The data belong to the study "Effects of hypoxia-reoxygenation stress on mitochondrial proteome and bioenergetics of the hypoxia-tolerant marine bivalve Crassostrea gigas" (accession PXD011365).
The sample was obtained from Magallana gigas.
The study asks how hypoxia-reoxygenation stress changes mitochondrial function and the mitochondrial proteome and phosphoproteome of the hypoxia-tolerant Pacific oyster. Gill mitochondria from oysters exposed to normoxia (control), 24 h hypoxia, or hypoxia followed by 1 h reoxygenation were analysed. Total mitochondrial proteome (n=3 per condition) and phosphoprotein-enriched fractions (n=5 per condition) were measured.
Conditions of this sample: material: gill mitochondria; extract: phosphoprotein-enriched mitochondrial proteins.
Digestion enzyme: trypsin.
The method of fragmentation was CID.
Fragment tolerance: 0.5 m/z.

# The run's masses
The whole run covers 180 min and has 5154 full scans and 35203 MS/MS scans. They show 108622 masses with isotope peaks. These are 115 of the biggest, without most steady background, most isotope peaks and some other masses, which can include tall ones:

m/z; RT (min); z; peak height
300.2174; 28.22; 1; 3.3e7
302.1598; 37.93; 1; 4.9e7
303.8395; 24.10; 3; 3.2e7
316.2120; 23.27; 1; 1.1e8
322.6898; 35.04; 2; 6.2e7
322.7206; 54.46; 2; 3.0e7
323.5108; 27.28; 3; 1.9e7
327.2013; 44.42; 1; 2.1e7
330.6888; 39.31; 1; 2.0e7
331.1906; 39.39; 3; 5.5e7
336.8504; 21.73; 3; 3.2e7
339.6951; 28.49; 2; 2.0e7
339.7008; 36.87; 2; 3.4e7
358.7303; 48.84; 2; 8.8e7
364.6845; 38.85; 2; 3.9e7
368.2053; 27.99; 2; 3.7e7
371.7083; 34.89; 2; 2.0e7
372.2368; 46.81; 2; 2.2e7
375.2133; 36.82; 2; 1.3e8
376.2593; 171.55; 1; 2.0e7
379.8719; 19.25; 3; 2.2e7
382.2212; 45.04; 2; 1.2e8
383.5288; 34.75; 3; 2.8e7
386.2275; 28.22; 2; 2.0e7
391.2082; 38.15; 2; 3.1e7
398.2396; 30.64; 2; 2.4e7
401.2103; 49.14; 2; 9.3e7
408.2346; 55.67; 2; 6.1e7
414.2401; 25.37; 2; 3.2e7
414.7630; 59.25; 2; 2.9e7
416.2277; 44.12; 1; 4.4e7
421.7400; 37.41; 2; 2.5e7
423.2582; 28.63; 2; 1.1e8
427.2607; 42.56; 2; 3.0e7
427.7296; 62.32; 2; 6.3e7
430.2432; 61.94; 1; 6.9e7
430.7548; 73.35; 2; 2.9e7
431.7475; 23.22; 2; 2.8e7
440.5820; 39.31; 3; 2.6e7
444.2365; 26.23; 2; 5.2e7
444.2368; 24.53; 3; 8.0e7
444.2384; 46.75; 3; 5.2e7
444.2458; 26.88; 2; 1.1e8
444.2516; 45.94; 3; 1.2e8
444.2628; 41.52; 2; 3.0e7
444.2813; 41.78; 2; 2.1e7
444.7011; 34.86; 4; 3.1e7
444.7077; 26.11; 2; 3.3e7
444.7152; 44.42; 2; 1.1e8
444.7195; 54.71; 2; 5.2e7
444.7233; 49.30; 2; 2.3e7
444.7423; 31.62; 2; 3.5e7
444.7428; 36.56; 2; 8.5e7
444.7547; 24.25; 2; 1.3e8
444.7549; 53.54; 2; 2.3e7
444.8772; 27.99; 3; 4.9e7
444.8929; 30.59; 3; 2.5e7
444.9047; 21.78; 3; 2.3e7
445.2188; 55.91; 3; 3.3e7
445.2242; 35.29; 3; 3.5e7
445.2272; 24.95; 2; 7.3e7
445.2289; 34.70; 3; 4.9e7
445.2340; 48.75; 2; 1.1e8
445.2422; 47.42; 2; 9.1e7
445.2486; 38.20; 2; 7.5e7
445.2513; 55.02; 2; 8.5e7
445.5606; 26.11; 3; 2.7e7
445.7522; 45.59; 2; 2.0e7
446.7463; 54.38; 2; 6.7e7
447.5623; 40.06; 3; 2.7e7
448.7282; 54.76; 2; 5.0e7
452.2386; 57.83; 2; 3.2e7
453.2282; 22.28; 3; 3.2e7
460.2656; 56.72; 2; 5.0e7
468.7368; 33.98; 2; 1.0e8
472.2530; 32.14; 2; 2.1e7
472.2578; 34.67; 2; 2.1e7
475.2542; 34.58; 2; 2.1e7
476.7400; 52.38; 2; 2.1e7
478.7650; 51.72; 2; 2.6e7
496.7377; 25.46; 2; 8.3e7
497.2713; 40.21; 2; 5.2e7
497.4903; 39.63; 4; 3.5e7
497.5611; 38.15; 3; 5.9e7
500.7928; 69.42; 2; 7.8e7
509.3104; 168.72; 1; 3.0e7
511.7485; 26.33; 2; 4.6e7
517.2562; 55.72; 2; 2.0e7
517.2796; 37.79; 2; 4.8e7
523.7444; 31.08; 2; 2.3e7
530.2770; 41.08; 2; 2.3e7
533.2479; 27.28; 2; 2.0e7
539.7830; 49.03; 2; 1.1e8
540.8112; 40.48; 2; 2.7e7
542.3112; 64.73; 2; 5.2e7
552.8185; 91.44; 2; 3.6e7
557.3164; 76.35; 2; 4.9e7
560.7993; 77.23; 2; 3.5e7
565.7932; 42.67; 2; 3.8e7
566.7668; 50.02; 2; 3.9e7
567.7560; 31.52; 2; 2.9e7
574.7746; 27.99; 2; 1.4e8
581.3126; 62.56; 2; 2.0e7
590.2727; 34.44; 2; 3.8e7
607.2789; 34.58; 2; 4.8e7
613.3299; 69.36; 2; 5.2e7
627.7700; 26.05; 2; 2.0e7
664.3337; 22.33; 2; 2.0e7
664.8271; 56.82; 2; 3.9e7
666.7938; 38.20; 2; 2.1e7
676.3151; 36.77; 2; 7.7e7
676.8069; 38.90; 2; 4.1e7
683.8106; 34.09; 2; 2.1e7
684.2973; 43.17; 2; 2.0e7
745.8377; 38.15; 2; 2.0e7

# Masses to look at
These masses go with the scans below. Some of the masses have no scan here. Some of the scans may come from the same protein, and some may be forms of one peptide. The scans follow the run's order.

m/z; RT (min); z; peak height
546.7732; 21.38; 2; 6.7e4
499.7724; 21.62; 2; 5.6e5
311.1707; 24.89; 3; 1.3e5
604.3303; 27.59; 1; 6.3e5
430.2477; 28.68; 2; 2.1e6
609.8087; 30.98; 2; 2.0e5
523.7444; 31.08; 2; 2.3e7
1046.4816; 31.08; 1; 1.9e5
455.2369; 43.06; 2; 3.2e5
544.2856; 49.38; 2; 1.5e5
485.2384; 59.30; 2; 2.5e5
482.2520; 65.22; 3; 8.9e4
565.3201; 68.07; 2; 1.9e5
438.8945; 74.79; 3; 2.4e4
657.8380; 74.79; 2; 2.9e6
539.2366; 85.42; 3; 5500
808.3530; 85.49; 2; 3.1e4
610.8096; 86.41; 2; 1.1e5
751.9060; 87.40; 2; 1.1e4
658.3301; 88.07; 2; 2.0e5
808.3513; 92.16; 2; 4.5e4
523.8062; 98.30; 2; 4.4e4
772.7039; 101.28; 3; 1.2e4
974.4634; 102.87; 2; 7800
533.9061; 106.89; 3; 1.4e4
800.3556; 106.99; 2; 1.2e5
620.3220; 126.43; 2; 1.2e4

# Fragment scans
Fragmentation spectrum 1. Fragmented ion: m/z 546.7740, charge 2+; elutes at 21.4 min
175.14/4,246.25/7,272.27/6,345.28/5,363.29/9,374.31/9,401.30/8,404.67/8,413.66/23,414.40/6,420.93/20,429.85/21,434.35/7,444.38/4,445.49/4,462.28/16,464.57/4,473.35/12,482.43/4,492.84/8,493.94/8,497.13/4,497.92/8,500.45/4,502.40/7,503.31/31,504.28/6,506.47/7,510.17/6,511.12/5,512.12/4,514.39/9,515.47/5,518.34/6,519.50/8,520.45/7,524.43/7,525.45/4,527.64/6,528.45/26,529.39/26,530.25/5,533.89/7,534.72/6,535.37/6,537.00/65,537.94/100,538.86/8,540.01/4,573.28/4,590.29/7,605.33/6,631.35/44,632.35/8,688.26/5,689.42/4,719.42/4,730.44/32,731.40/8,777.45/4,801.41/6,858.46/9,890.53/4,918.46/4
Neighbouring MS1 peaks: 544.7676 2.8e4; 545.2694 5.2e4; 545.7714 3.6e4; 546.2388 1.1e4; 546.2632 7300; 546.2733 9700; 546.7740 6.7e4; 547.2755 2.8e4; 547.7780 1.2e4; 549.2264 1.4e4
Best match: FSQVQEQAR
Match confidence: 0.99
Protein: Vesicle transport protein USE1 (A0A8W8HRM8, Magallana gigas)
Peak identities: 175.14 y1, 246.25 y2, 374.31 y3, 503.31 y4, 631.35 y5, 730.44 y6, 858.46 y7, 429.85 y7++, 473.35 y8++, 363.29 b3, 462.28 b4, 590.29 b5, 719.42 b6, 918.46 b8, 420.93 y7-H2O++, 345.28 b3-H2O, 573.28 b5-NH3, 890.53 a8, 537.94 precursor-H2O++, 504.28 y4 isotope, 632.35 y5 isotope, 731.40 y6 isotope

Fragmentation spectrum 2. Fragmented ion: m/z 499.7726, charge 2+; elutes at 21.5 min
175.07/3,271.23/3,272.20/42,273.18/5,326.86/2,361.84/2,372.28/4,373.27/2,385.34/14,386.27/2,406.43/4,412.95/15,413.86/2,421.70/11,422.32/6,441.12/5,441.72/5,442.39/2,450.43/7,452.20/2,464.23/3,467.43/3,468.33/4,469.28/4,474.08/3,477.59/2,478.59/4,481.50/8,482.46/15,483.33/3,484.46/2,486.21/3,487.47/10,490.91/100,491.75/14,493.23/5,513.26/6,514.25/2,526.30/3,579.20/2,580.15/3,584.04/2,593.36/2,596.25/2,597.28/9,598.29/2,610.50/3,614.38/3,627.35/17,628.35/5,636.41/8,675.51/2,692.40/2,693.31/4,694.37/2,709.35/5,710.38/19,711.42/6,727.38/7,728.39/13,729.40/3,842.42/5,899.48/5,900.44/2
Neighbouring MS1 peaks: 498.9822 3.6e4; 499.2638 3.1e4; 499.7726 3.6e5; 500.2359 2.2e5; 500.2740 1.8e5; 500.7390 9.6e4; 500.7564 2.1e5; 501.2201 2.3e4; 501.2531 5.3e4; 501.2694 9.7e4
Best match: VGNTNQLPR
Match confidence: 0.99
Protein: E3 ubiquitin-protein ligase (A0A8W8I3A7, Magallana gigas)
Peak identities: 175.07 y1, 272.20 y2, 385.34 y3, 513.26 y4, 627.35 y5, 728.39 y6, 842.42 y7, 421.70 y7++, 899.48 y8, 271.23 b3, 372.28 b4, 486.21 b5, 614.38 b6, 727.38 b7, 412.95 y7-H2O++, 469.28 b5-NH3, 596.25 b6-H2O, 597.28 b6-NH3, 709.35 b7-H2O, 710.38 b7-NH3 or y6-H2O, 490.91 precursor-H2O++, 386.27 y3 isotope, 514.25 y4 isotope, 598.29 b6-NH3 isotope, 628.35 y5 isotope, 729.40 y6 isotope, 900.44 y8 isotope

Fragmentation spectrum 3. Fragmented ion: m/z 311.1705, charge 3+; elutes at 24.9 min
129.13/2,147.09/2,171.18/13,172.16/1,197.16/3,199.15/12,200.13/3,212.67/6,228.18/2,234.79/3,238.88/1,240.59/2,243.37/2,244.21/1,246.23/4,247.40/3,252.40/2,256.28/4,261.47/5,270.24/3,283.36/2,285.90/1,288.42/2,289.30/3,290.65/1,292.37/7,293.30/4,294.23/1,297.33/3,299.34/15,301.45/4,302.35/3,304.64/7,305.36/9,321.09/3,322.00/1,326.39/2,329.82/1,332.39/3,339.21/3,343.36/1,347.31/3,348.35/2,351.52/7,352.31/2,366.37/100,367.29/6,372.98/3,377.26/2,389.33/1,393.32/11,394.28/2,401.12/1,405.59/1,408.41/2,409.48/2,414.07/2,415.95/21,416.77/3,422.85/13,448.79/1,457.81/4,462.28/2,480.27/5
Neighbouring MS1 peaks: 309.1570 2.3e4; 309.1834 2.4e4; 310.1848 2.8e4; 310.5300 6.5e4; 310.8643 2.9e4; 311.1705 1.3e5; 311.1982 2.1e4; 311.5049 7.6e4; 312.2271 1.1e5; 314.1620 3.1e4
Best match: SNHISFVK
Match confidence: 0.80
Protein: Uncharacterized protein (A0A8W8K4K4, Magallana gigas), if the peptide is right
Peak identities: 246.23 y2, 393.32 y3, 480.27 y4, 422.85 y7++, 339.21 b3, 305.36 precursor-H2O+++, 394.28 y3 isotope

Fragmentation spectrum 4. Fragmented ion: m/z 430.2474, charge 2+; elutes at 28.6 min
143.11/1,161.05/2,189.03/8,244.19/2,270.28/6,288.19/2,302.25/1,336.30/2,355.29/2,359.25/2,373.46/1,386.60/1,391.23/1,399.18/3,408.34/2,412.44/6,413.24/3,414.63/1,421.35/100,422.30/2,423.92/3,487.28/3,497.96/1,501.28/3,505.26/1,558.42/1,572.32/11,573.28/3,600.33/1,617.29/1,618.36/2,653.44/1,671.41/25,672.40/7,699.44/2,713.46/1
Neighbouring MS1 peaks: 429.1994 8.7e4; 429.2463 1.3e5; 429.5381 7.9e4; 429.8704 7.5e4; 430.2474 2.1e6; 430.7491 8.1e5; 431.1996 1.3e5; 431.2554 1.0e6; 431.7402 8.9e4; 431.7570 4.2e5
Best match: AGETQLLK
Match confidence: 0.45
Other possibilities: KDDQLLK - 0.15
Peak identities, assuming the first: 501.28 y4, 487.28 b5, 355.29 y3-H2O, 572.32 a6, 421.35 precursor-H2O++

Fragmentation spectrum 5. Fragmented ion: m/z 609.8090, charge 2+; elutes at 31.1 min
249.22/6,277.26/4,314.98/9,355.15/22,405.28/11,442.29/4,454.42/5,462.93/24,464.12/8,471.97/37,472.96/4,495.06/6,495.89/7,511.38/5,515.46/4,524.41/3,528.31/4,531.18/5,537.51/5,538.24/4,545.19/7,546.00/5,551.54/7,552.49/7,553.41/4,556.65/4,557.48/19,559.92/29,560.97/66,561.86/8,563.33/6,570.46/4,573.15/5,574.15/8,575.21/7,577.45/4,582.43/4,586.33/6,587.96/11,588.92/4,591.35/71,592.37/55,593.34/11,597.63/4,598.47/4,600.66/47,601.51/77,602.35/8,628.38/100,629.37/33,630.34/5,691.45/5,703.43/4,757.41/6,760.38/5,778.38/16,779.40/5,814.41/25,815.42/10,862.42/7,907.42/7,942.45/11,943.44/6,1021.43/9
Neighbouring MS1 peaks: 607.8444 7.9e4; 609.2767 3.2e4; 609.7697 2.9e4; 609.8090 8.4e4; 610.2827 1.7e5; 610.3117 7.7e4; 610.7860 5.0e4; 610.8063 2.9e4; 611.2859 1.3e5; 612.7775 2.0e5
Best match: YIQGEPPGTTR
Match confidence: 0.99
Protein: E3 ubiquitin-protein ligase (A0A8W8I3A7, Magallana gigas)
Peak identities: 628.38 y6, 314.98 y6++, 814.41 y8, 942.45 y9, 471.97 y9++, 528.31 y10++, 277.26 b2, 405.28 b3, 591.35 b5, 943.44 b9, 462.93 y9-H2O++, 249.22 a2, 563.33 a5, 600.66 precursor-H2O++, 629.37 y6 isotope, 815.42 y8 isotope

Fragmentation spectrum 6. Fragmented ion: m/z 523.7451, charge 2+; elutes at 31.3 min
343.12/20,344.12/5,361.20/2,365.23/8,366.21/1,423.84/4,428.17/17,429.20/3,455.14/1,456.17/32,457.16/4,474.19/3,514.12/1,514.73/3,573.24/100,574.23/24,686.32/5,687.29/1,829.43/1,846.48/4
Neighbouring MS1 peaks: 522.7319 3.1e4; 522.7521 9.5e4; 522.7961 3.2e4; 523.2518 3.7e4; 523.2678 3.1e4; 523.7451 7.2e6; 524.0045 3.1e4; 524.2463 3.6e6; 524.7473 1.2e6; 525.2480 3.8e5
Best match: EAC[+57.0215]IPEEAK
Match confidence: 0.99
Protein: Mammalian ependymin-related protein 1 (A0A8W8LRI1, Magallana gigas)
Peak identities: 573.24 y5, 686.32 y6, 846.48 y7, 423.84 y7++, 361.20 b3, 474.19 b4, 343.12 b3-H2O, 456.17 b4-H2O, 514.73 precursor-H2O++, 457.16 b4-H2O isotope, 574.23 y5 isotope, 687.29 y6 isotope

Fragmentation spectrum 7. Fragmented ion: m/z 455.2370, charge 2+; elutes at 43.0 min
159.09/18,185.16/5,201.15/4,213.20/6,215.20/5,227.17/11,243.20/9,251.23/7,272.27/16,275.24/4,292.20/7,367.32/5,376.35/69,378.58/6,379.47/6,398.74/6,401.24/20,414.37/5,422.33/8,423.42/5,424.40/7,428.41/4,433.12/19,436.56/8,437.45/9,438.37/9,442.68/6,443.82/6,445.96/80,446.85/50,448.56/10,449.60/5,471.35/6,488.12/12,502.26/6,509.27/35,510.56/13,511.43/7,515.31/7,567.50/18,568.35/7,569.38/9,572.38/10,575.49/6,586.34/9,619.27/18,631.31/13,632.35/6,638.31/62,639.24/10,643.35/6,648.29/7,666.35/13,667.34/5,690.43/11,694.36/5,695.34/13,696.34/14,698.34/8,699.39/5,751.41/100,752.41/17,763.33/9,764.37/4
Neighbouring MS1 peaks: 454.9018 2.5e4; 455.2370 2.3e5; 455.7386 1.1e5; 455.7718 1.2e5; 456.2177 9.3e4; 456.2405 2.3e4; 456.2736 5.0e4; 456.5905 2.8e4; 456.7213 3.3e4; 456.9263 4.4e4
Best match: SALESFQK
Match confidence: 0.99
Protein: COP9 signalosome complex subunit 2 (A0A8W8HM86, Magallana gigas)
Peak identities: 275.24 y2, 422.33 y3, 509.27 y4, 638.31 y5, 751.41 y6, 376.35 y6++, 159.09 b2, 272.27 b3, 401.24 b4, 488.12 b5, 763.33 b7, 445.96 precursor-H2O++, 639.24 y5 isotope, 752.41 y6 isotope, 764.37 b7 isotope

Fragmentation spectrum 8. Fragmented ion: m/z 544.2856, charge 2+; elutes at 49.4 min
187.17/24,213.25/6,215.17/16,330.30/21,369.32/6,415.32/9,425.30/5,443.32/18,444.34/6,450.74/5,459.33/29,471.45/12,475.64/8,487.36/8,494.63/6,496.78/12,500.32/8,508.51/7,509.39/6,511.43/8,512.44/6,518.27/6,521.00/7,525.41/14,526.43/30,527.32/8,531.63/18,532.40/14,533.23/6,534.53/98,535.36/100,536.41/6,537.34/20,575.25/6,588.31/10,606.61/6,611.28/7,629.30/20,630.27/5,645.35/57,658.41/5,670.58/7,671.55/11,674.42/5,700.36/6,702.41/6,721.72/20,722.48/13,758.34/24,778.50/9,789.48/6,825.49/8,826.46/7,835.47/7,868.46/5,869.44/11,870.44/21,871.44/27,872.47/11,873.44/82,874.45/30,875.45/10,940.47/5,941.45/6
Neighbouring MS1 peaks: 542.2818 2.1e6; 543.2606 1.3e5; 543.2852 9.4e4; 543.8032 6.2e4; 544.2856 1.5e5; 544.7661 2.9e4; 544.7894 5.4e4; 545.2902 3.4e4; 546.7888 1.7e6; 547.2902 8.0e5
Best match: TLDLGEPNTK
Match confidence: 0.95
Protein: Uncharacterized protein (A0A8W8JNB4, Magallana gigas)
Peak identities: 459.33 y4, 588.31 y5, 645.35 y6, 758.34 y7, 873.44 y8, 215.17 b2, 330.30 b3, 443.32 b4, 500.32 b5, 629.30 b6, 941.45 b9, 425.30 b4-H2O, 611.28 b6-H2O, 187.17 a2, 415.32 a4, 535.36 precursor-H2O++, 444.34 b4 isotope, 630.27 b6 isotope, 874.45 y8 isotope

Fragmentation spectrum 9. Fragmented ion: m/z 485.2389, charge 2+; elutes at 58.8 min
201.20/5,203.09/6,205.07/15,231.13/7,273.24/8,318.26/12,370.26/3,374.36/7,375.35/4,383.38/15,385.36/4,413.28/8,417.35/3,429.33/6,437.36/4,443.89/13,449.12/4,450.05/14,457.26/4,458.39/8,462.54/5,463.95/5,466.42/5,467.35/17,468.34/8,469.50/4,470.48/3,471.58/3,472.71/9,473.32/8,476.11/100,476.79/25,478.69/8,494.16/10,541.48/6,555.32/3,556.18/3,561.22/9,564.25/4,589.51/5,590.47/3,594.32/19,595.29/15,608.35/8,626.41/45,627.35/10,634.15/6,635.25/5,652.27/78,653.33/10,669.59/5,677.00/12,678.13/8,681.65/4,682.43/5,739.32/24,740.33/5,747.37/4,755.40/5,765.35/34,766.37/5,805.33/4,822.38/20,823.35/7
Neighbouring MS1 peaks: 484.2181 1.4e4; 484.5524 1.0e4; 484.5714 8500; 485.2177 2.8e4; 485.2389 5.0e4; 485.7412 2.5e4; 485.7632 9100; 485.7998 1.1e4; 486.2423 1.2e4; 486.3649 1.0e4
Best match: FGLGTSMEK
Match confidence: 0.99
Protein: Integrin beta (A0A8W8K5D0, Magallana gigas)
Peak identities: 494.16 y4, 595.29 y5, 652.27 y6, 765.35 y7, 383.38 y7++, 822.38 y8, 205.07 b2, 318.26 b3, 823.35 b8, 747.37 y7-H2O, 476.11 precursor-H2O++, 653.33 y6 isotope, 766.37 y7 isotope

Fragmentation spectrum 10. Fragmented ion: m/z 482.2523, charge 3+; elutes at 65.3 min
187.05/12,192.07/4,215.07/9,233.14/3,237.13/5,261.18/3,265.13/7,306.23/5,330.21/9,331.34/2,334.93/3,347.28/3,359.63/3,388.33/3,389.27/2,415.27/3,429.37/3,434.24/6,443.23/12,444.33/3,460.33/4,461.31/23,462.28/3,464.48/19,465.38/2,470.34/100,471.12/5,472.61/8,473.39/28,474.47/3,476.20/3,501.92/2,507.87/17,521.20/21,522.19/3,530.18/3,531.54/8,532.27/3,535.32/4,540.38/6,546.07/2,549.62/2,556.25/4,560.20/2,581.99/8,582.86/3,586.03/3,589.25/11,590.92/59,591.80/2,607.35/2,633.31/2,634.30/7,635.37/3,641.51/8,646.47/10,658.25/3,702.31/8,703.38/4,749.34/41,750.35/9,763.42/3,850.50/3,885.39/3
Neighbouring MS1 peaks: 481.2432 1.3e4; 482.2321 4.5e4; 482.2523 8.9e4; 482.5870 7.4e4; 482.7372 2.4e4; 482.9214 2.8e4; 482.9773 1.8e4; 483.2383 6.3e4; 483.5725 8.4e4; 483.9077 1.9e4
Best match: YTTLKDYVNTAR
Match confidence: 0.99
Protein: MICOS complex subunit (A0A8W8L7J2, Magallana gigas)
Peak identities: 347.28 y3, 461.31 y4, 560.20 y5, 540.38 y9++, 590.92 y10++, 641.51 y11++, 265.13 b2, 607.35 b5, 885.39 b7, 330.21 y3-NH3, 589.25 b5-H2O, 237.13 a2, 443.23 b7++ or y4-H2O, 462.28 y4 isotope

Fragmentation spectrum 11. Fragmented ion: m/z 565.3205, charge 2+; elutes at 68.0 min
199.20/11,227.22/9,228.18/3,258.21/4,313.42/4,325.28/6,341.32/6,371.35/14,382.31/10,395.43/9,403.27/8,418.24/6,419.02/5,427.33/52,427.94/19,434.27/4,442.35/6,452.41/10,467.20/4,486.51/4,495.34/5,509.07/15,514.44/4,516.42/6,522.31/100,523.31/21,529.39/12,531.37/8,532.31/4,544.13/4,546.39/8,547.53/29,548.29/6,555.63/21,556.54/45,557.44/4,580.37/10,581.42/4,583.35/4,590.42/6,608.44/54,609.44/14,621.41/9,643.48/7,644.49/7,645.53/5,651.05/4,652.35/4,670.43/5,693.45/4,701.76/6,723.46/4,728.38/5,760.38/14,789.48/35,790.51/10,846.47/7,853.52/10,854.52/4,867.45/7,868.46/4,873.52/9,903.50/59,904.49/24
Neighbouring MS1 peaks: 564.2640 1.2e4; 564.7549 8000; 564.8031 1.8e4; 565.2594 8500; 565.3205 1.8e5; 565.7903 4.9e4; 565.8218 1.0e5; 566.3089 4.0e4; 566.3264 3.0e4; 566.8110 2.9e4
Best match: LLGGPAVPYSR
Match confidence: 0.99
Protein: E3 ubiquitin-protein ligase (A0A8W8I3A7, Magallana gigas)
Peak identities: 522.31 y4, 621.41 y5, 789.48 y7, 395.43 y7++, 846.47 y8, 903.50 y9, 452.41 y9++, 509.07 y10++, 227.22 b2, 341.32 b4, 608.44 b7, 590.42 b7-H2O, 199.20 a2, 580.37 a7, 556.54 precursor-H2O++, 523.31 y4 isotope, 609.44 b7 isotope, 790.51 y7 isotope, 904.49 y9 isotope

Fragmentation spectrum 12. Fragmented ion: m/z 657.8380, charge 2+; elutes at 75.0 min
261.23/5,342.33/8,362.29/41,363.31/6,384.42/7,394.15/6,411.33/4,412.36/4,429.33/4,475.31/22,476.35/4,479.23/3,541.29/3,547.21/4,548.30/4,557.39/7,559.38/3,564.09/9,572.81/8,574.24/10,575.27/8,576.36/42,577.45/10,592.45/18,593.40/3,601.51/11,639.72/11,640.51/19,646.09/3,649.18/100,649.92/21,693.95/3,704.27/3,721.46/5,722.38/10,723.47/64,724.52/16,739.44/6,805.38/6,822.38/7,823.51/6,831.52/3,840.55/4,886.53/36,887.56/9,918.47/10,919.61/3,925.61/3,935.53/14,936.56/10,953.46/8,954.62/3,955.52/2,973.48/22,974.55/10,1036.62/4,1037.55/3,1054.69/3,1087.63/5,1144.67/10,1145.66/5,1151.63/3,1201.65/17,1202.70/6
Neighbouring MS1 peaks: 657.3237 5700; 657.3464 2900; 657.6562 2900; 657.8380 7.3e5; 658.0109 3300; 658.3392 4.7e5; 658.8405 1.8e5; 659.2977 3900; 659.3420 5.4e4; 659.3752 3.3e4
Best match: IGGNSYFTITNK
Match confidence: 0.99
Protein: Mammalian ependymin-related protein 1 (A0A8W8LRI1, Magallana gigas)
Peak identities: 261.23 y2, 362.29 y3, 475.31 y4, 576.36 y5, 723.47 y6, 886.53 y7, 973.48 y8, 1087.63 y9, 1144.67 y10, 572.81 y10++, 1201.65 y11, 601.51 y11++, 342.33 b4, 429.33 b5, 739.44 b7, 840.55 b8, 953.46 b9, 1054.69 b10, 559.38 y5-NH3, 411.33 b5-H2O, 412.36 b5-NH3, 574.24 b6-H2O, 721.46 b7-H2O, 722.38 b7-NH3, 822.38 b8-H2O, 935.53 b9-H2O, 1036.62 b10-H2O, 1151.63 b11-NH3, 925.61 a9, 592.45 b6 or y11-H2O++, 649.18 precursor-H2O++, 363.31 y3 isotope, 476.35 y4 isotope, 577.45 y5 isotope, 724.52 y6 isotope, 887.56 y7 isotope, 936.56 b9-H2O isotope, 954.62 b9 isotope, 974.55 y8 isotope, 1145.66 y10 isotope, 1202.70 y11 isotope

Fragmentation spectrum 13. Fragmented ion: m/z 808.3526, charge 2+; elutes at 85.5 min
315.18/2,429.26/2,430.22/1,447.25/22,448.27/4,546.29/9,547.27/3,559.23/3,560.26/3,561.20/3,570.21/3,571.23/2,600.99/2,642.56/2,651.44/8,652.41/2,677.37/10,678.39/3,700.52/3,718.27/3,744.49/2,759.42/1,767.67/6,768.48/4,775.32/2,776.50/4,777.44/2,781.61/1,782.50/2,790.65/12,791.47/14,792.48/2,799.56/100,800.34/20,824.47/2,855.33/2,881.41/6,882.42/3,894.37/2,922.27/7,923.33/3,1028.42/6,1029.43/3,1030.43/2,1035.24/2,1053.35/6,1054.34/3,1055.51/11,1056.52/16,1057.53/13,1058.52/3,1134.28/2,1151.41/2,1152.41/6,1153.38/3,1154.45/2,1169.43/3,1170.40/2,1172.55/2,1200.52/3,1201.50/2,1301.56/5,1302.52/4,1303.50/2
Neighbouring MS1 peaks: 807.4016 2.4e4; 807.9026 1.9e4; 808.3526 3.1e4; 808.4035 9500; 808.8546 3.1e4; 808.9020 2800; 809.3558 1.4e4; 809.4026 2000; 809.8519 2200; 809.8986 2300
Best match: QWTGDM[+15.9949]GFMVGTNR
Match confidence: 0.99
Protein: Mammalian ependymin-related protein 1 (A0A8W8LRI1, Magallana gigas)
Peak identities: 447.25 y4, 546.29 y5, 677.37 y6, 881.41 y8, 1028.42 y9, 1200.52 y11, 1301.56 y12, 651.44 y12++, 744.49 y13++, 315.18 b2, 1169.43 b10, 570.21 b5-H2O, 718.27 b6-NH3, 775.32 b7-NH3, 922.27 b8-NH3, 1053.35 b9-NH3, 1152.41 b10-NH3, 799.56 precursor-H2O++, 448.27 y4 isotope, 547.27 y5 isotope, 678.39 y6 isotope, 882.42 y8 isotope, 923.33 b8-NH3 isotope, 1029.43 y9 isotope, 1054.34 b9-NH3 isotope, 1153.38 b10-NH3 isotope, 1170.40 b10 isotope, 1201.50 y11 isotope, 1302.52 y12 isotope

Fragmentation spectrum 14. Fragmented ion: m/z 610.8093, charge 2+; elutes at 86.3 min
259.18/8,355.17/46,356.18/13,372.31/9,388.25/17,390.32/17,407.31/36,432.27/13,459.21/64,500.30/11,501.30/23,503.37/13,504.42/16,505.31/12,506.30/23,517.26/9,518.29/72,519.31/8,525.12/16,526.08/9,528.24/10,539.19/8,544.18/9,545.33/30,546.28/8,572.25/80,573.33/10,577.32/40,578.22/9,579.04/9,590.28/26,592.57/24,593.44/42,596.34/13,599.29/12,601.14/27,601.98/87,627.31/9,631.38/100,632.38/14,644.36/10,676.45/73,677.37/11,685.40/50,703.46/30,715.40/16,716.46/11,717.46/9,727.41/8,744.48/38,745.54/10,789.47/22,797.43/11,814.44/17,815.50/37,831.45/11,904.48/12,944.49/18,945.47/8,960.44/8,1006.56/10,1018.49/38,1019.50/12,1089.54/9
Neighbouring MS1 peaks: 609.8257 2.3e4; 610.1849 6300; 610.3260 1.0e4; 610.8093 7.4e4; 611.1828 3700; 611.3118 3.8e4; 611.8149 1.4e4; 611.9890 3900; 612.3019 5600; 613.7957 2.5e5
Best match: EFEALLQENK
Match confidence: 0.99
Protein: Uncharacterized protein (A0A8W8K4K4, Magallana gigas)
Peak identities: 390.32 y3, 518.29 y4, 631.38 y5, 744.48 y6, 815.50 y7, 944.49 y8, 590.28 b5, 703.46 b6, 831.45 b7, 960.44 b8, 500.30 y4-H2O, 501.30 y4-NH3, 727.41 y6-NH3, 259.18 b2-H2O, 388.25 b3-H2O, 459.21 b4-H2O, 685.40 b6-H2O, 814.44 b7-NH3, 601.98 precursor-H2O++, 519.31 y4 isotope, 632.38 y5 isotope, 745.54 y6 isotope, 945.47 y8 isotope

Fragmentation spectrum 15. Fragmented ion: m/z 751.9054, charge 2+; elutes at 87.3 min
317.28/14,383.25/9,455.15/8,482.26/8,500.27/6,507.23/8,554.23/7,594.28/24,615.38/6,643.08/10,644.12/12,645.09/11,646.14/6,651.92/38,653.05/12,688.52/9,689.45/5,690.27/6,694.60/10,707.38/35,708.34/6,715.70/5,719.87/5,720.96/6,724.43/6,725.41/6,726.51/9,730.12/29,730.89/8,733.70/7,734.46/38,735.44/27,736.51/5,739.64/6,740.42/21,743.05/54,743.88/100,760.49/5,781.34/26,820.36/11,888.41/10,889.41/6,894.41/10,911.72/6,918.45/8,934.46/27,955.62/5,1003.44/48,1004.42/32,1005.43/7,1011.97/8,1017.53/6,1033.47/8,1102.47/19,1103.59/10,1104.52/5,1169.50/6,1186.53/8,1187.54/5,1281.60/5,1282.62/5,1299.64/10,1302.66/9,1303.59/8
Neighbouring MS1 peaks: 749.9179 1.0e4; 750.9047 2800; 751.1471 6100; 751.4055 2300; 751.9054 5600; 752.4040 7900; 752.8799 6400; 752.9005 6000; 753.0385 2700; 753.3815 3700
Best match: unknown

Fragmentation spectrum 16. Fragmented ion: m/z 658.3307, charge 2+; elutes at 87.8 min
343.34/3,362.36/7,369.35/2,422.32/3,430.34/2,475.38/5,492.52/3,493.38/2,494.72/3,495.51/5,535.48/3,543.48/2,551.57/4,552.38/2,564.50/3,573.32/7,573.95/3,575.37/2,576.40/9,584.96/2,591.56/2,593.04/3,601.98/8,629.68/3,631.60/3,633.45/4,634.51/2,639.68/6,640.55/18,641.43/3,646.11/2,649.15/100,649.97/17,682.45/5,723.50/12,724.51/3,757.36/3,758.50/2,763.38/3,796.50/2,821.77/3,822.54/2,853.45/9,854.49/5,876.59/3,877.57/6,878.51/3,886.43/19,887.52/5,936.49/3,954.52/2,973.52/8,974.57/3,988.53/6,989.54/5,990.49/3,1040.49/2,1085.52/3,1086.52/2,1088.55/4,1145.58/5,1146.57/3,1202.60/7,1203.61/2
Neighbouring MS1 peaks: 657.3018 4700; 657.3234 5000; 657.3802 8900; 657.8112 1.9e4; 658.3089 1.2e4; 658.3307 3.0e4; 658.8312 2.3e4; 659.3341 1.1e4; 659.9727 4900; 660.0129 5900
Compared with scan 12, the neutral mass is about 0.99 Da heavier. Recurring here: that scan's y4, y5, y6, y7, y8 and y11++.
Best match: IGGN[+0.9840]SYFTITNK
Match confidence: 0.98
Protein: Mammalian ependymin-related protein 1 (A0A8W8LRI1, Magallana gigas)
Peak identities: 475.38 y4, 576.40 y5, 723.50 y6, 886.43 y7, 973.52 y8, 1088.55 y9, 1145.58 y10, 573.32 y10++, 1202.60 y11, 601.98 y11++, 343.34 b4, 430.34 b5, 954.52 b9, 575.37 b6-H2O, 936.49 b9-H2O, 649.15 precursor-H2O++, 724.51 y6 isotope, 887.52 y7 isotope, 974.57 y8 isotope, 1146.57 y10 isotope, 1203.61 y11 isotope

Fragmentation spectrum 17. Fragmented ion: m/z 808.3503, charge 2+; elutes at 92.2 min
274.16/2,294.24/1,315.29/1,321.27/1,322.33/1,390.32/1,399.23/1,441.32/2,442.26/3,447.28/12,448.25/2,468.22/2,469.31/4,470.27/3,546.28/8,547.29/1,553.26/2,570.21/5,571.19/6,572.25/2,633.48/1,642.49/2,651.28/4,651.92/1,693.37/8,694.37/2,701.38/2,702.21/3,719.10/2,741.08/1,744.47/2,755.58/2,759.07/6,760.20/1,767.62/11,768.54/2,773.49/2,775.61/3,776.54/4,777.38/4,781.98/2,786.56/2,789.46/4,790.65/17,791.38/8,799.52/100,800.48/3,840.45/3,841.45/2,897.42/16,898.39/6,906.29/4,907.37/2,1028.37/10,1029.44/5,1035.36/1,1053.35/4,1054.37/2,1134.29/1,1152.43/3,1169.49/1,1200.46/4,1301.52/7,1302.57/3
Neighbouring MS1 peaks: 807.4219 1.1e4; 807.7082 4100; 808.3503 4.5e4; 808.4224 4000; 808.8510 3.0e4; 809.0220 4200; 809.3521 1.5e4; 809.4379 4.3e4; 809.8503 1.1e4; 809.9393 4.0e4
Same precursor as scan 13, but 7 min later. A modification may sit on another residue here, which would move the fragments between the two sites. Recurring here: scan 13's b10, y4, y5, y9, y11, y12 and y12++.
Best match: QWTGDMGFM[+15.9949]VGTNR
Match confidence: 0.99
Protein: Mammalian ependymin-related protein 1 (A0A8W8LRI1, Magallana gigas)
Peak identities: 447.28 y4, 546.28 y5, 693.37 y6, 840.45 y7, 897.42 y8, 1028.37 y9, 1200.46 y11, 1301.52 y12, 651.28 y12++, 1169.49 b10, 570.21 b5-H2O, 571.19 b5-NH3, 702.21 b6-NH3, 906.29 b8-NH3, 1053.35 b9-NH3, 1152.43 b10-NH3, 799.52 precursor-H2O++, 448.25 y4 isotope, 547.29 y5 isotope, 572.25 b5-NH3 isotope, 694.37 y6 isotope, 841.45 y7 isotope, 898.39 y8 isotope, 907.37 b8-NH3 isotope, 1029.44 y9 isotope, 1054.37 b9-NH3 isotope, 1302.57 y12 isotope

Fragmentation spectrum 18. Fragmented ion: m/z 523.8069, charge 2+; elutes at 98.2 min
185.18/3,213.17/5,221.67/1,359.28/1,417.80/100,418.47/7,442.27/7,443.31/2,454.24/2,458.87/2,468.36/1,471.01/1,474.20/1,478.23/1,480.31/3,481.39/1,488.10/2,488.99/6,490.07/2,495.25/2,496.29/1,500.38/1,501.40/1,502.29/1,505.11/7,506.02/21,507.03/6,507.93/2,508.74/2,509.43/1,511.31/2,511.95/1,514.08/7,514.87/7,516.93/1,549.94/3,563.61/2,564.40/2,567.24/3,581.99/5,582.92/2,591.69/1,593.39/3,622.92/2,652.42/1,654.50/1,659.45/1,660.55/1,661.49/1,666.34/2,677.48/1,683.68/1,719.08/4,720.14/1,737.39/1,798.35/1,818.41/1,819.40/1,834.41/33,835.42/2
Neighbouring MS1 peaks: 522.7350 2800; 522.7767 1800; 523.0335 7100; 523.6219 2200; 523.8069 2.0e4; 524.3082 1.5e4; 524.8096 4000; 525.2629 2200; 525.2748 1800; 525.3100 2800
Best match: VLPAVLC[+57.0215]FK
Match confidence: 0.99
Protein: Thioredoxin domain-containing protein C2F3.12c (CGI_10022531, K1QLQ6, Magallana gigas)
Peak identities: 454.24 y3, 567.24 y4, 834.41 y7, 417.80 y7++, 213.17 b2, 480.31 b5, 593.39 b6, 185.18 a2, 514.87 precursor-H2O++, 481.39 b5 isotope, 835.42 y7 isotope

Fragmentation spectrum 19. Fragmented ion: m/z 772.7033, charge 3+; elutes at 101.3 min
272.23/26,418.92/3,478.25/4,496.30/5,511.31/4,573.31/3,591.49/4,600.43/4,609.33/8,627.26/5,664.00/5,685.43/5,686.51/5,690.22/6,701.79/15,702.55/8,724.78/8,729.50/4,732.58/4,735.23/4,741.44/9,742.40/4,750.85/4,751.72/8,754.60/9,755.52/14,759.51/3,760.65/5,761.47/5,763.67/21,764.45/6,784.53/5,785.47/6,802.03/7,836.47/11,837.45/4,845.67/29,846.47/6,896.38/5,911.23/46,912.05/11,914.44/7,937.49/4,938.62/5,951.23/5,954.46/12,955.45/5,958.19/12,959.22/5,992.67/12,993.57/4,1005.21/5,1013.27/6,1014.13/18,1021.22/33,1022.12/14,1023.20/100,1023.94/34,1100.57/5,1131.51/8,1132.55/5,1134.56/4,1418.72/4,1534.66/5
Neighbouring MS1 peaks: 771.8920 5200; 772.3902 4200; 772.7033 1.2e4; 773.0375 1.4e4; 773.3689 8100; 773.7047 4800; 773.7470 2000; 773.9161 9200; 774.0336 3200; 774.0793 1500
Best match: SGMGYMSTVGYTGIEPGIKDPR
Match confidence: 0.99
Protein: Mammalian ependymin-related protein 1 (A0A8W8LRI1, Magallana gigas)
Peak identities: 272.23 y2, 685.43 y6, 701.79 y13++, 751.72 y14++, 802.03 y15++, 845.67 y16++, 911.23 y17++, 992.67 y18++, 1021.22 y19++, 496.30 b5, 627.26 b6, 914.44 b9, 1134.56 b11, 1534.66 b15, 1023.20 b20++, 478.25 b5-H2O, 896.38 b9-H2O, 954.46 b10-NH3, 1014.13 b20-H2O++, 955.45 b10-NH3 isotope

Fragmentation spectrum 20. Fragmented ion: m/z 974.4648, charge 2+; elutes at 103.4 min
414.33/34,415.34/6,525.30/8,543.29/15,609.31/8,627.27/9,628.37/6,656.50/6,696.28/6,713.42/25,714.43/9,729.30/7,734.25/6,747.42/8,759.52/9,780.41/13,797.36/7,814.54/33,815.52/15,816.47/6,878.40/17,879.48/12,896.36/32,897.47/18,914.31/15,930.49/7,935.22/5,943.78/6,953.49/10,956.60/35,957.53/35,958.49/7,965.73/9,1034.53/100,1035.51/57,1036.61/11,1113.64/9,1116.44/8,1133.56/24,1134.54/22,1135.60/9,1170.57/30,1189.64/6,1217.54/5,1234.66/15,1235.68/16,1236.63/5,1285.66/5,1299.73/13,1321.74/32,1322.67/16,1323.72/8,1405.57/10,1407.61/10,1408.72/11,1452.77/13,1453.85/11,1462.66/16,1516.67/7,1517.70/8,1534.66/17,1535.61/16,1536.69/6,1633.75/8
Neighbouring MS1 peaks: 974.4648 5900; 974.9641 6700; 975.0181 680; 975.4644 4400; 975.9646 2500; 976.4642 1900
Relative to scan 19, this peptide measures about 368.17 Da lighter. Shared peaks include that scan's b6, b9 and b15.
Best match: SGMGYMSTVGYTGIEPGIK
Match confidence: 0.99
Protein: Mammalian ependymin-related protein 1 (A0A8W8LRI1, Magallana gigas)
Peak identities: 414.33 y4, 543.29 y5, 656.50 y6, 713.42 y7, 814.54 y8, 1034.53 y10, 1133.56 y11, 1234.66 y12, 1321.74 y13, 1452.77 y14, 627.27 b6, 914.31 b9, 1405.57 b14, 1534.66 b15, 525.30 y5-H2O, 609.31 b6-H2O, 696.28 b7-H2O, 797.36 b8-H2O, 896.36 b9-H2O, 953.49 b10-H2O, 1116.44 b11-H2O, 1217.54 b12-H2O, 1516.67 b15-H2O, 965.73 precursor-H2O++, 415.34 y4 isotope, 714.43 y7 isotope, 815.52 y8 isotope, 897.47 b9-H2O isotope, 1035.51 y10 isotope, 1322.67 y13 isotope, 1453.85 y14 isotope, 1535.61 b15 isotope

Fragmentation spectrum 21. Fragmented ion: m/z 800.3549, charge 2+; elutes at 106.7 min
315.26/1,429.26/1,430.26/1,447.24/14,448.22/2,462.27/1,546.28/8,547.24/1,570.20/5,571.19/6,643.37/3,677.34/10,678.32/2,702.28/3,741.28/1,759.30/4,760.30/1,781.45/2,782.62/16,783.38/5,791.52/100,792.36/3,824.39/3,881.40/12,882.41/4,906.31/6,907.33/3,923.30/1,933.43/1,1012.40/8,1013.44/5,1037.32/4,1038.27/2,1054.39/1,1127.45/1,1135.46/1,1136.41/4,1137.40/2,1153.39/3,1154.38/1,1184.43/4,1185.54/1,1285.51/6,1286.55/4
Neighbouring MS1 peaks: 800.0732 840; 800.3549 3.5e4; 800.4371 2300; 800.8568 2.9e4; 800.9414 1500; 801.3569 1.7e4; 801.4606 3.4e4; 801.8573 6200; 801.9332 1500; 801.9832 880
Compared with scan 17, this peptide measures about 15.99 Da lighter. The peaks in common include scan 17's y4 and y5. Moved by the same mass: that scan's b10 to 1153.39, y6 to 677.34, y7 to 824.39, y8 to 881.40, y9 to 1012.40.
Best match: QWTGDMGFMVGTNR
Match confidence: 0.99
Protein: Mammalian ependymin-related protein 1 (A0A8W8LRI1, Magallana gigas)
Peak identities: 447.24 y4, 546.28 y5, 677.34 y6, 824.39 y7, 881.40 y8, 1012.40 y9, 1184.43 y11, 1285.51 y12, 643.37 y12++, 923.30 b8, 1054.39 b9, 1153.39 b10, 570.20 b5-H2O, 571.19 b5-NH3, 702.28 b6-NH3, 759.30 b7-NH3, 906.31 b8-NH3, 1037.32 b9-NH3, 1135.46 b10-H2O, 1136.41 b10-NH3, 791.52 precursor-H2O++, 448.22 y4 isotope, 547.24 y5 isotope, 678.32 y6 isotope, 760.30 b7-NH3 isotope, 882.41 y8 isotope, 907.33 b8-NH3 isotope, 1013.44 y9 isotope, 1038.27 b9-NH3 isotope, 1137.40 b10-NH3 isotope, 1154.38 b10 isotope, 1185.54 y11 isotope, 1286.55 y12 isotope

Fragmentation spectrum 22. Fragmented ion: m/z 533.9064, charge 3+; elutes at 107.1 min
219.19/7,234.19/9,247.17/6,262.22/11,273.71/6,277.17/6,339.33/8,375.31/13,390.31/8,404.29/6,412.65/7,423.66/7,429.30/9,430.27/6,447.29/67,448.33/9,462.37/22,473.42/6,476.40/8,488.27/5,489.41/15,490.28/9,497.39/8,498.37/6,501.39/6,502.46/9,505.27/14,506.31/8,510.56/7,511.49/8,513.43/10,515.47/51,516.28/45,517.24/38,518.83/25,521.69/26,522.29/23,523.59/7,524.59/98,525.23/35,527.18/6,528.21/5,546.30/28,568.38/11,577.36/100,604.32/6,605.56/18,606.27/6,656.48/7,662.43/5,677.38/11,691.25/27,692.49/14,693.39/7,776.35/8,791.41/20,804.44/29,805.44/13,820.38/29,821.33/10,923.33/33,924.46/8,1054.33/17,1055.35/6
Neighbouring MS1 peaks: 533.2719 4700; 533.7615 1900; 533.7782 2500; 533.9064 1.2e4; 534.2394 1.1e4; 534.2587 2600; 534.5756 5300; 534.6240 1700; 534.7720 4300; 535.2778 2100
The same neutral mass as scan 21, in a different charge state and at about the same time. The peaks in common include that scan's b8, b9, y4, y5 and y6.
Best match: QWTGDMGFMVGTNR
Match confidence: 0.99
Protein: Mammalian ependymin-related protein 1 (A0A8W8LRI1, Magallana gigas)
Peak identities: 390.31 y3, 447.29 y4, 546.30 y5, 273.71 y5++, 677.38 y6, 339.33 y6++, 412.65 y7++, 776.35 b7, 923.33 b8, 462.37 b8++, 1054.33 b9, 577.36 b10++, 656.48 b12++, 429.30 y4-H2O, 518.83 b9-H2O++, 568.38 b10-H2O++, 691.25 a6, 448.33 y4 isotope, 924.46 b8 isotope, 1055.35 b9 isotope

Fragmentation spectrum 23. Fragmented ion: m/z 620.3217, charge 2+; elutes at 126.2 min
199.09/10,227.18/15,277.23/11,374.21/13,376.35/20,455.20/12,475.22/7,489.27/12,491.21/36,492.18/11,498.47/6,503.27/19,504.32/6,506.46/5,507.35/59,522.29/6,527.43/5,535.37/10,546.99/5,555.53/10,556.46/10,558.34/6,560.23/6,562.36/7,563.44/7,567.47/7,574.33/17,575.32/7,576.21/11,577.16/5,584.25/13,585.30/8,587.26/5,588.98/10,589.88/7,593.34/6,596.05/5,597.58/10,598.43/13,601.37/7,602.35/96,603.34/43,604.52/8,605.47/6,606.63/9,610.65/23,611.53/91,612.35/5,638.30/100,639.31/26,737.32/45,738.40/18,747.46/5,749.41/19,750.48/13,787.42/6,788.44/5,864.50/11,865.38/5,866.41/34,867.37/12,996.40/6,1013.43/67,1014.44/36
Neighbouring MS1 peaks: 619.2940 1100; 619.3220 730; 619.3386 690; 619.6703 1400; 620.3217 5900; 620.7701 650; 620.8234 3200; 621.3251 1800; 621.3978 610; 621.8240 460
Best match: LLFEVFDSNR
Match confidence: 0.99
Protein: E3 ubiquitin-protein ligase (A0A8W8I3A7, Magallana gigas)
Peak identities: 491.21 y4, 638.30 y5, 737.32 y6, 866.41 y7, 1013.43 y8, 507.35 y8++, 227.18 b2, 374.21 b3, 503.27 b4, 602.35 b5, 749.41 b6, 864.50 b7, 996.40 y8-NH3, 584.25 b5-H2O, 199.09 a2, 475.22 a4, 574.33 a5, 611.53 precursor-H2O++, 492.18 y4 isotope, 504.32 b4 isotope, 603.34 b5 isotope, 639.31 y5 isotope, 738.40 y6 isotope, 865.38 b7 isotope, 867.37 y7 isotope, 1014.44 y8 isotope

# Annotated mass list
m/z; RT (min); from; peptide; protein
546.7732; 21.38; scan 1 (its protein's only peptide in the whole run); FSQVQEQAR; Vesicle transport protein USE1 (A0A8W8HRM8) (rests on one peptide)
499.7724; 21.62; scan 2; VGNTNQLPR; E3 ubiquitin-protein ligase (A0A8W8I3A7)
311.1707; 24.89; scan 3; SNHISFVK (uncertain); Uncharacterized protein (A0A8W8K4K4), if the peptide is right
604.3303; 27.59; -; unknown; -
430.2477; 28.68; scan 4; AGETQLLK (only a guess); -
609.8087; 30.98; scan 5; YIQGEPPGTTR; E3 ubiquitin-protein ligase (A0A8W8I3A7)
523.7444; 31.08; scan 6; EAC[+57.0215]IPEEAK; Mammalian ependymin-related protein 1 (A0A8W8LRI1)
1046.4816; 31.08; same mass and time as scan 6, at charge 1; EAC[+57.0215]IPEEAK; Mammalian ependymin-related protein 1 (A0A8W8LRI1)
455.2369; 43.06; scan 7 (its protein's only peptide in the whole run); SALESFQK; COP9 signalosome complex subunit 2 (A0A8W8HM86) (rests on one peptide)
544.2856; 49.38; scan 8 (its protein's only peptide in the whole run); TLDLGEPNTK; Uncharacterized protein (A0A8W8JNB4) (rests on one peptide)
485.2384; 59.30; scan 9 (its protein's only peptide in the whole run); FGLGTSMEK; Integrin beta (A0A8W8K5D0) (rests on one peptide)
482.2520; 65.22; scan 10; YTTLKDYVNTAR; MICOS complex subunit (A0A8W8L7J2)
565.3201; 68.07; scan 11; LLGGPAVPYSR; E3 ubiquitin-protein ligase (A0A8W8I3A7)
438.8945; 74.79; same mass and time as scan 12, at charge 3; IGGNSYFTITNK; Mammalian ependymin-related protein 1 (A0A8W8LRI1)
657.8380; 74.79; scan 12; IGGNSYFTITNK; Mammalian ependymin-related protein 1 (A0A8W8LRI1)
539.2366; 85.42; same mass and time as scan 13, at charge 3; QWTGDM[+15.9949]GFMVGTNR; Mammalian ependymin-related protein 1 (A0A8W8LRI1)
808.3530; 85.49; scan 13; QWTGDM[+15.9949]GFMVGTNR; Mammalian ependymin-related protein 1 (A0A8W8LRI1)
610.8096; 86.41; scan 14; EFEALLQENK; Uncharacterized protein (A0A8W8K4K4)
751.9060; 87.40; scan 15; unknown; -
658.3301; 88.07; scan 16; IGGN[+0.9840]SYFTITNK; Mammalian ependymin-related protein 1 (A0A8W8LRI1)
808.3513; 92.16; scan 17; QWTGDMGFM[+15.9949]VGTNR; Mammalian ependymin-related protein 1 (A0A8W8LRI1)
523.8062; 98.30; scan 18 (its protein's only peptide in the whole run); VLPAVLC[+57.0215]FK; Thioredoxin domain-containing protein C2F3.12c (K1QLQ6) (rests on one peptide)
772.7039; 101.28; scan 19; SGMGYMSTVGYTGIEPGIKDPR; Mammalian ependymin-related protein 1 (A0A8W8LRI1)
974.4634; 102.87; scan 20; SGMGYMSTVGYTGIEPGIK; Mammalian ependymin-related protein 1 (A0A8W8LRI1)
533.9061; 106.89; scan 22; QWTGDMGFMVGTNR; Mammalian ependymin-related protein 1 (A0A8W8LRI1)
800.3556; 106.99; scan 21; QWTGDMGFMVGTNR; Mammalian ependymin-related protein 1 (A0A8W8LRI1)
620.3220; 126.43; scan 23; LLFEVFDSNR; E3 ubiquitin-protein ligase (A0A8W8I3A7)

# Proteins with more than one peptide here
- Scans 2, 5, 11 and 23: 4 peptides of E3 ubiquitin-protein ligase (A0A8W8I3A7, Magallana gigas). These scans cover residues 11-21, 91-100, 476-486 and 821-829 of its 866 residues.
- Scans 6, 12, 13, 16, 17, 19, 20, 21 and 22: 5 peptides of Mammalian ependymin-related protein 1 (A0A8W8LRI1, Magallana gigas). These scans cover residues 28-41, 109-117, 143-154 and 170-191 of its 225 residues.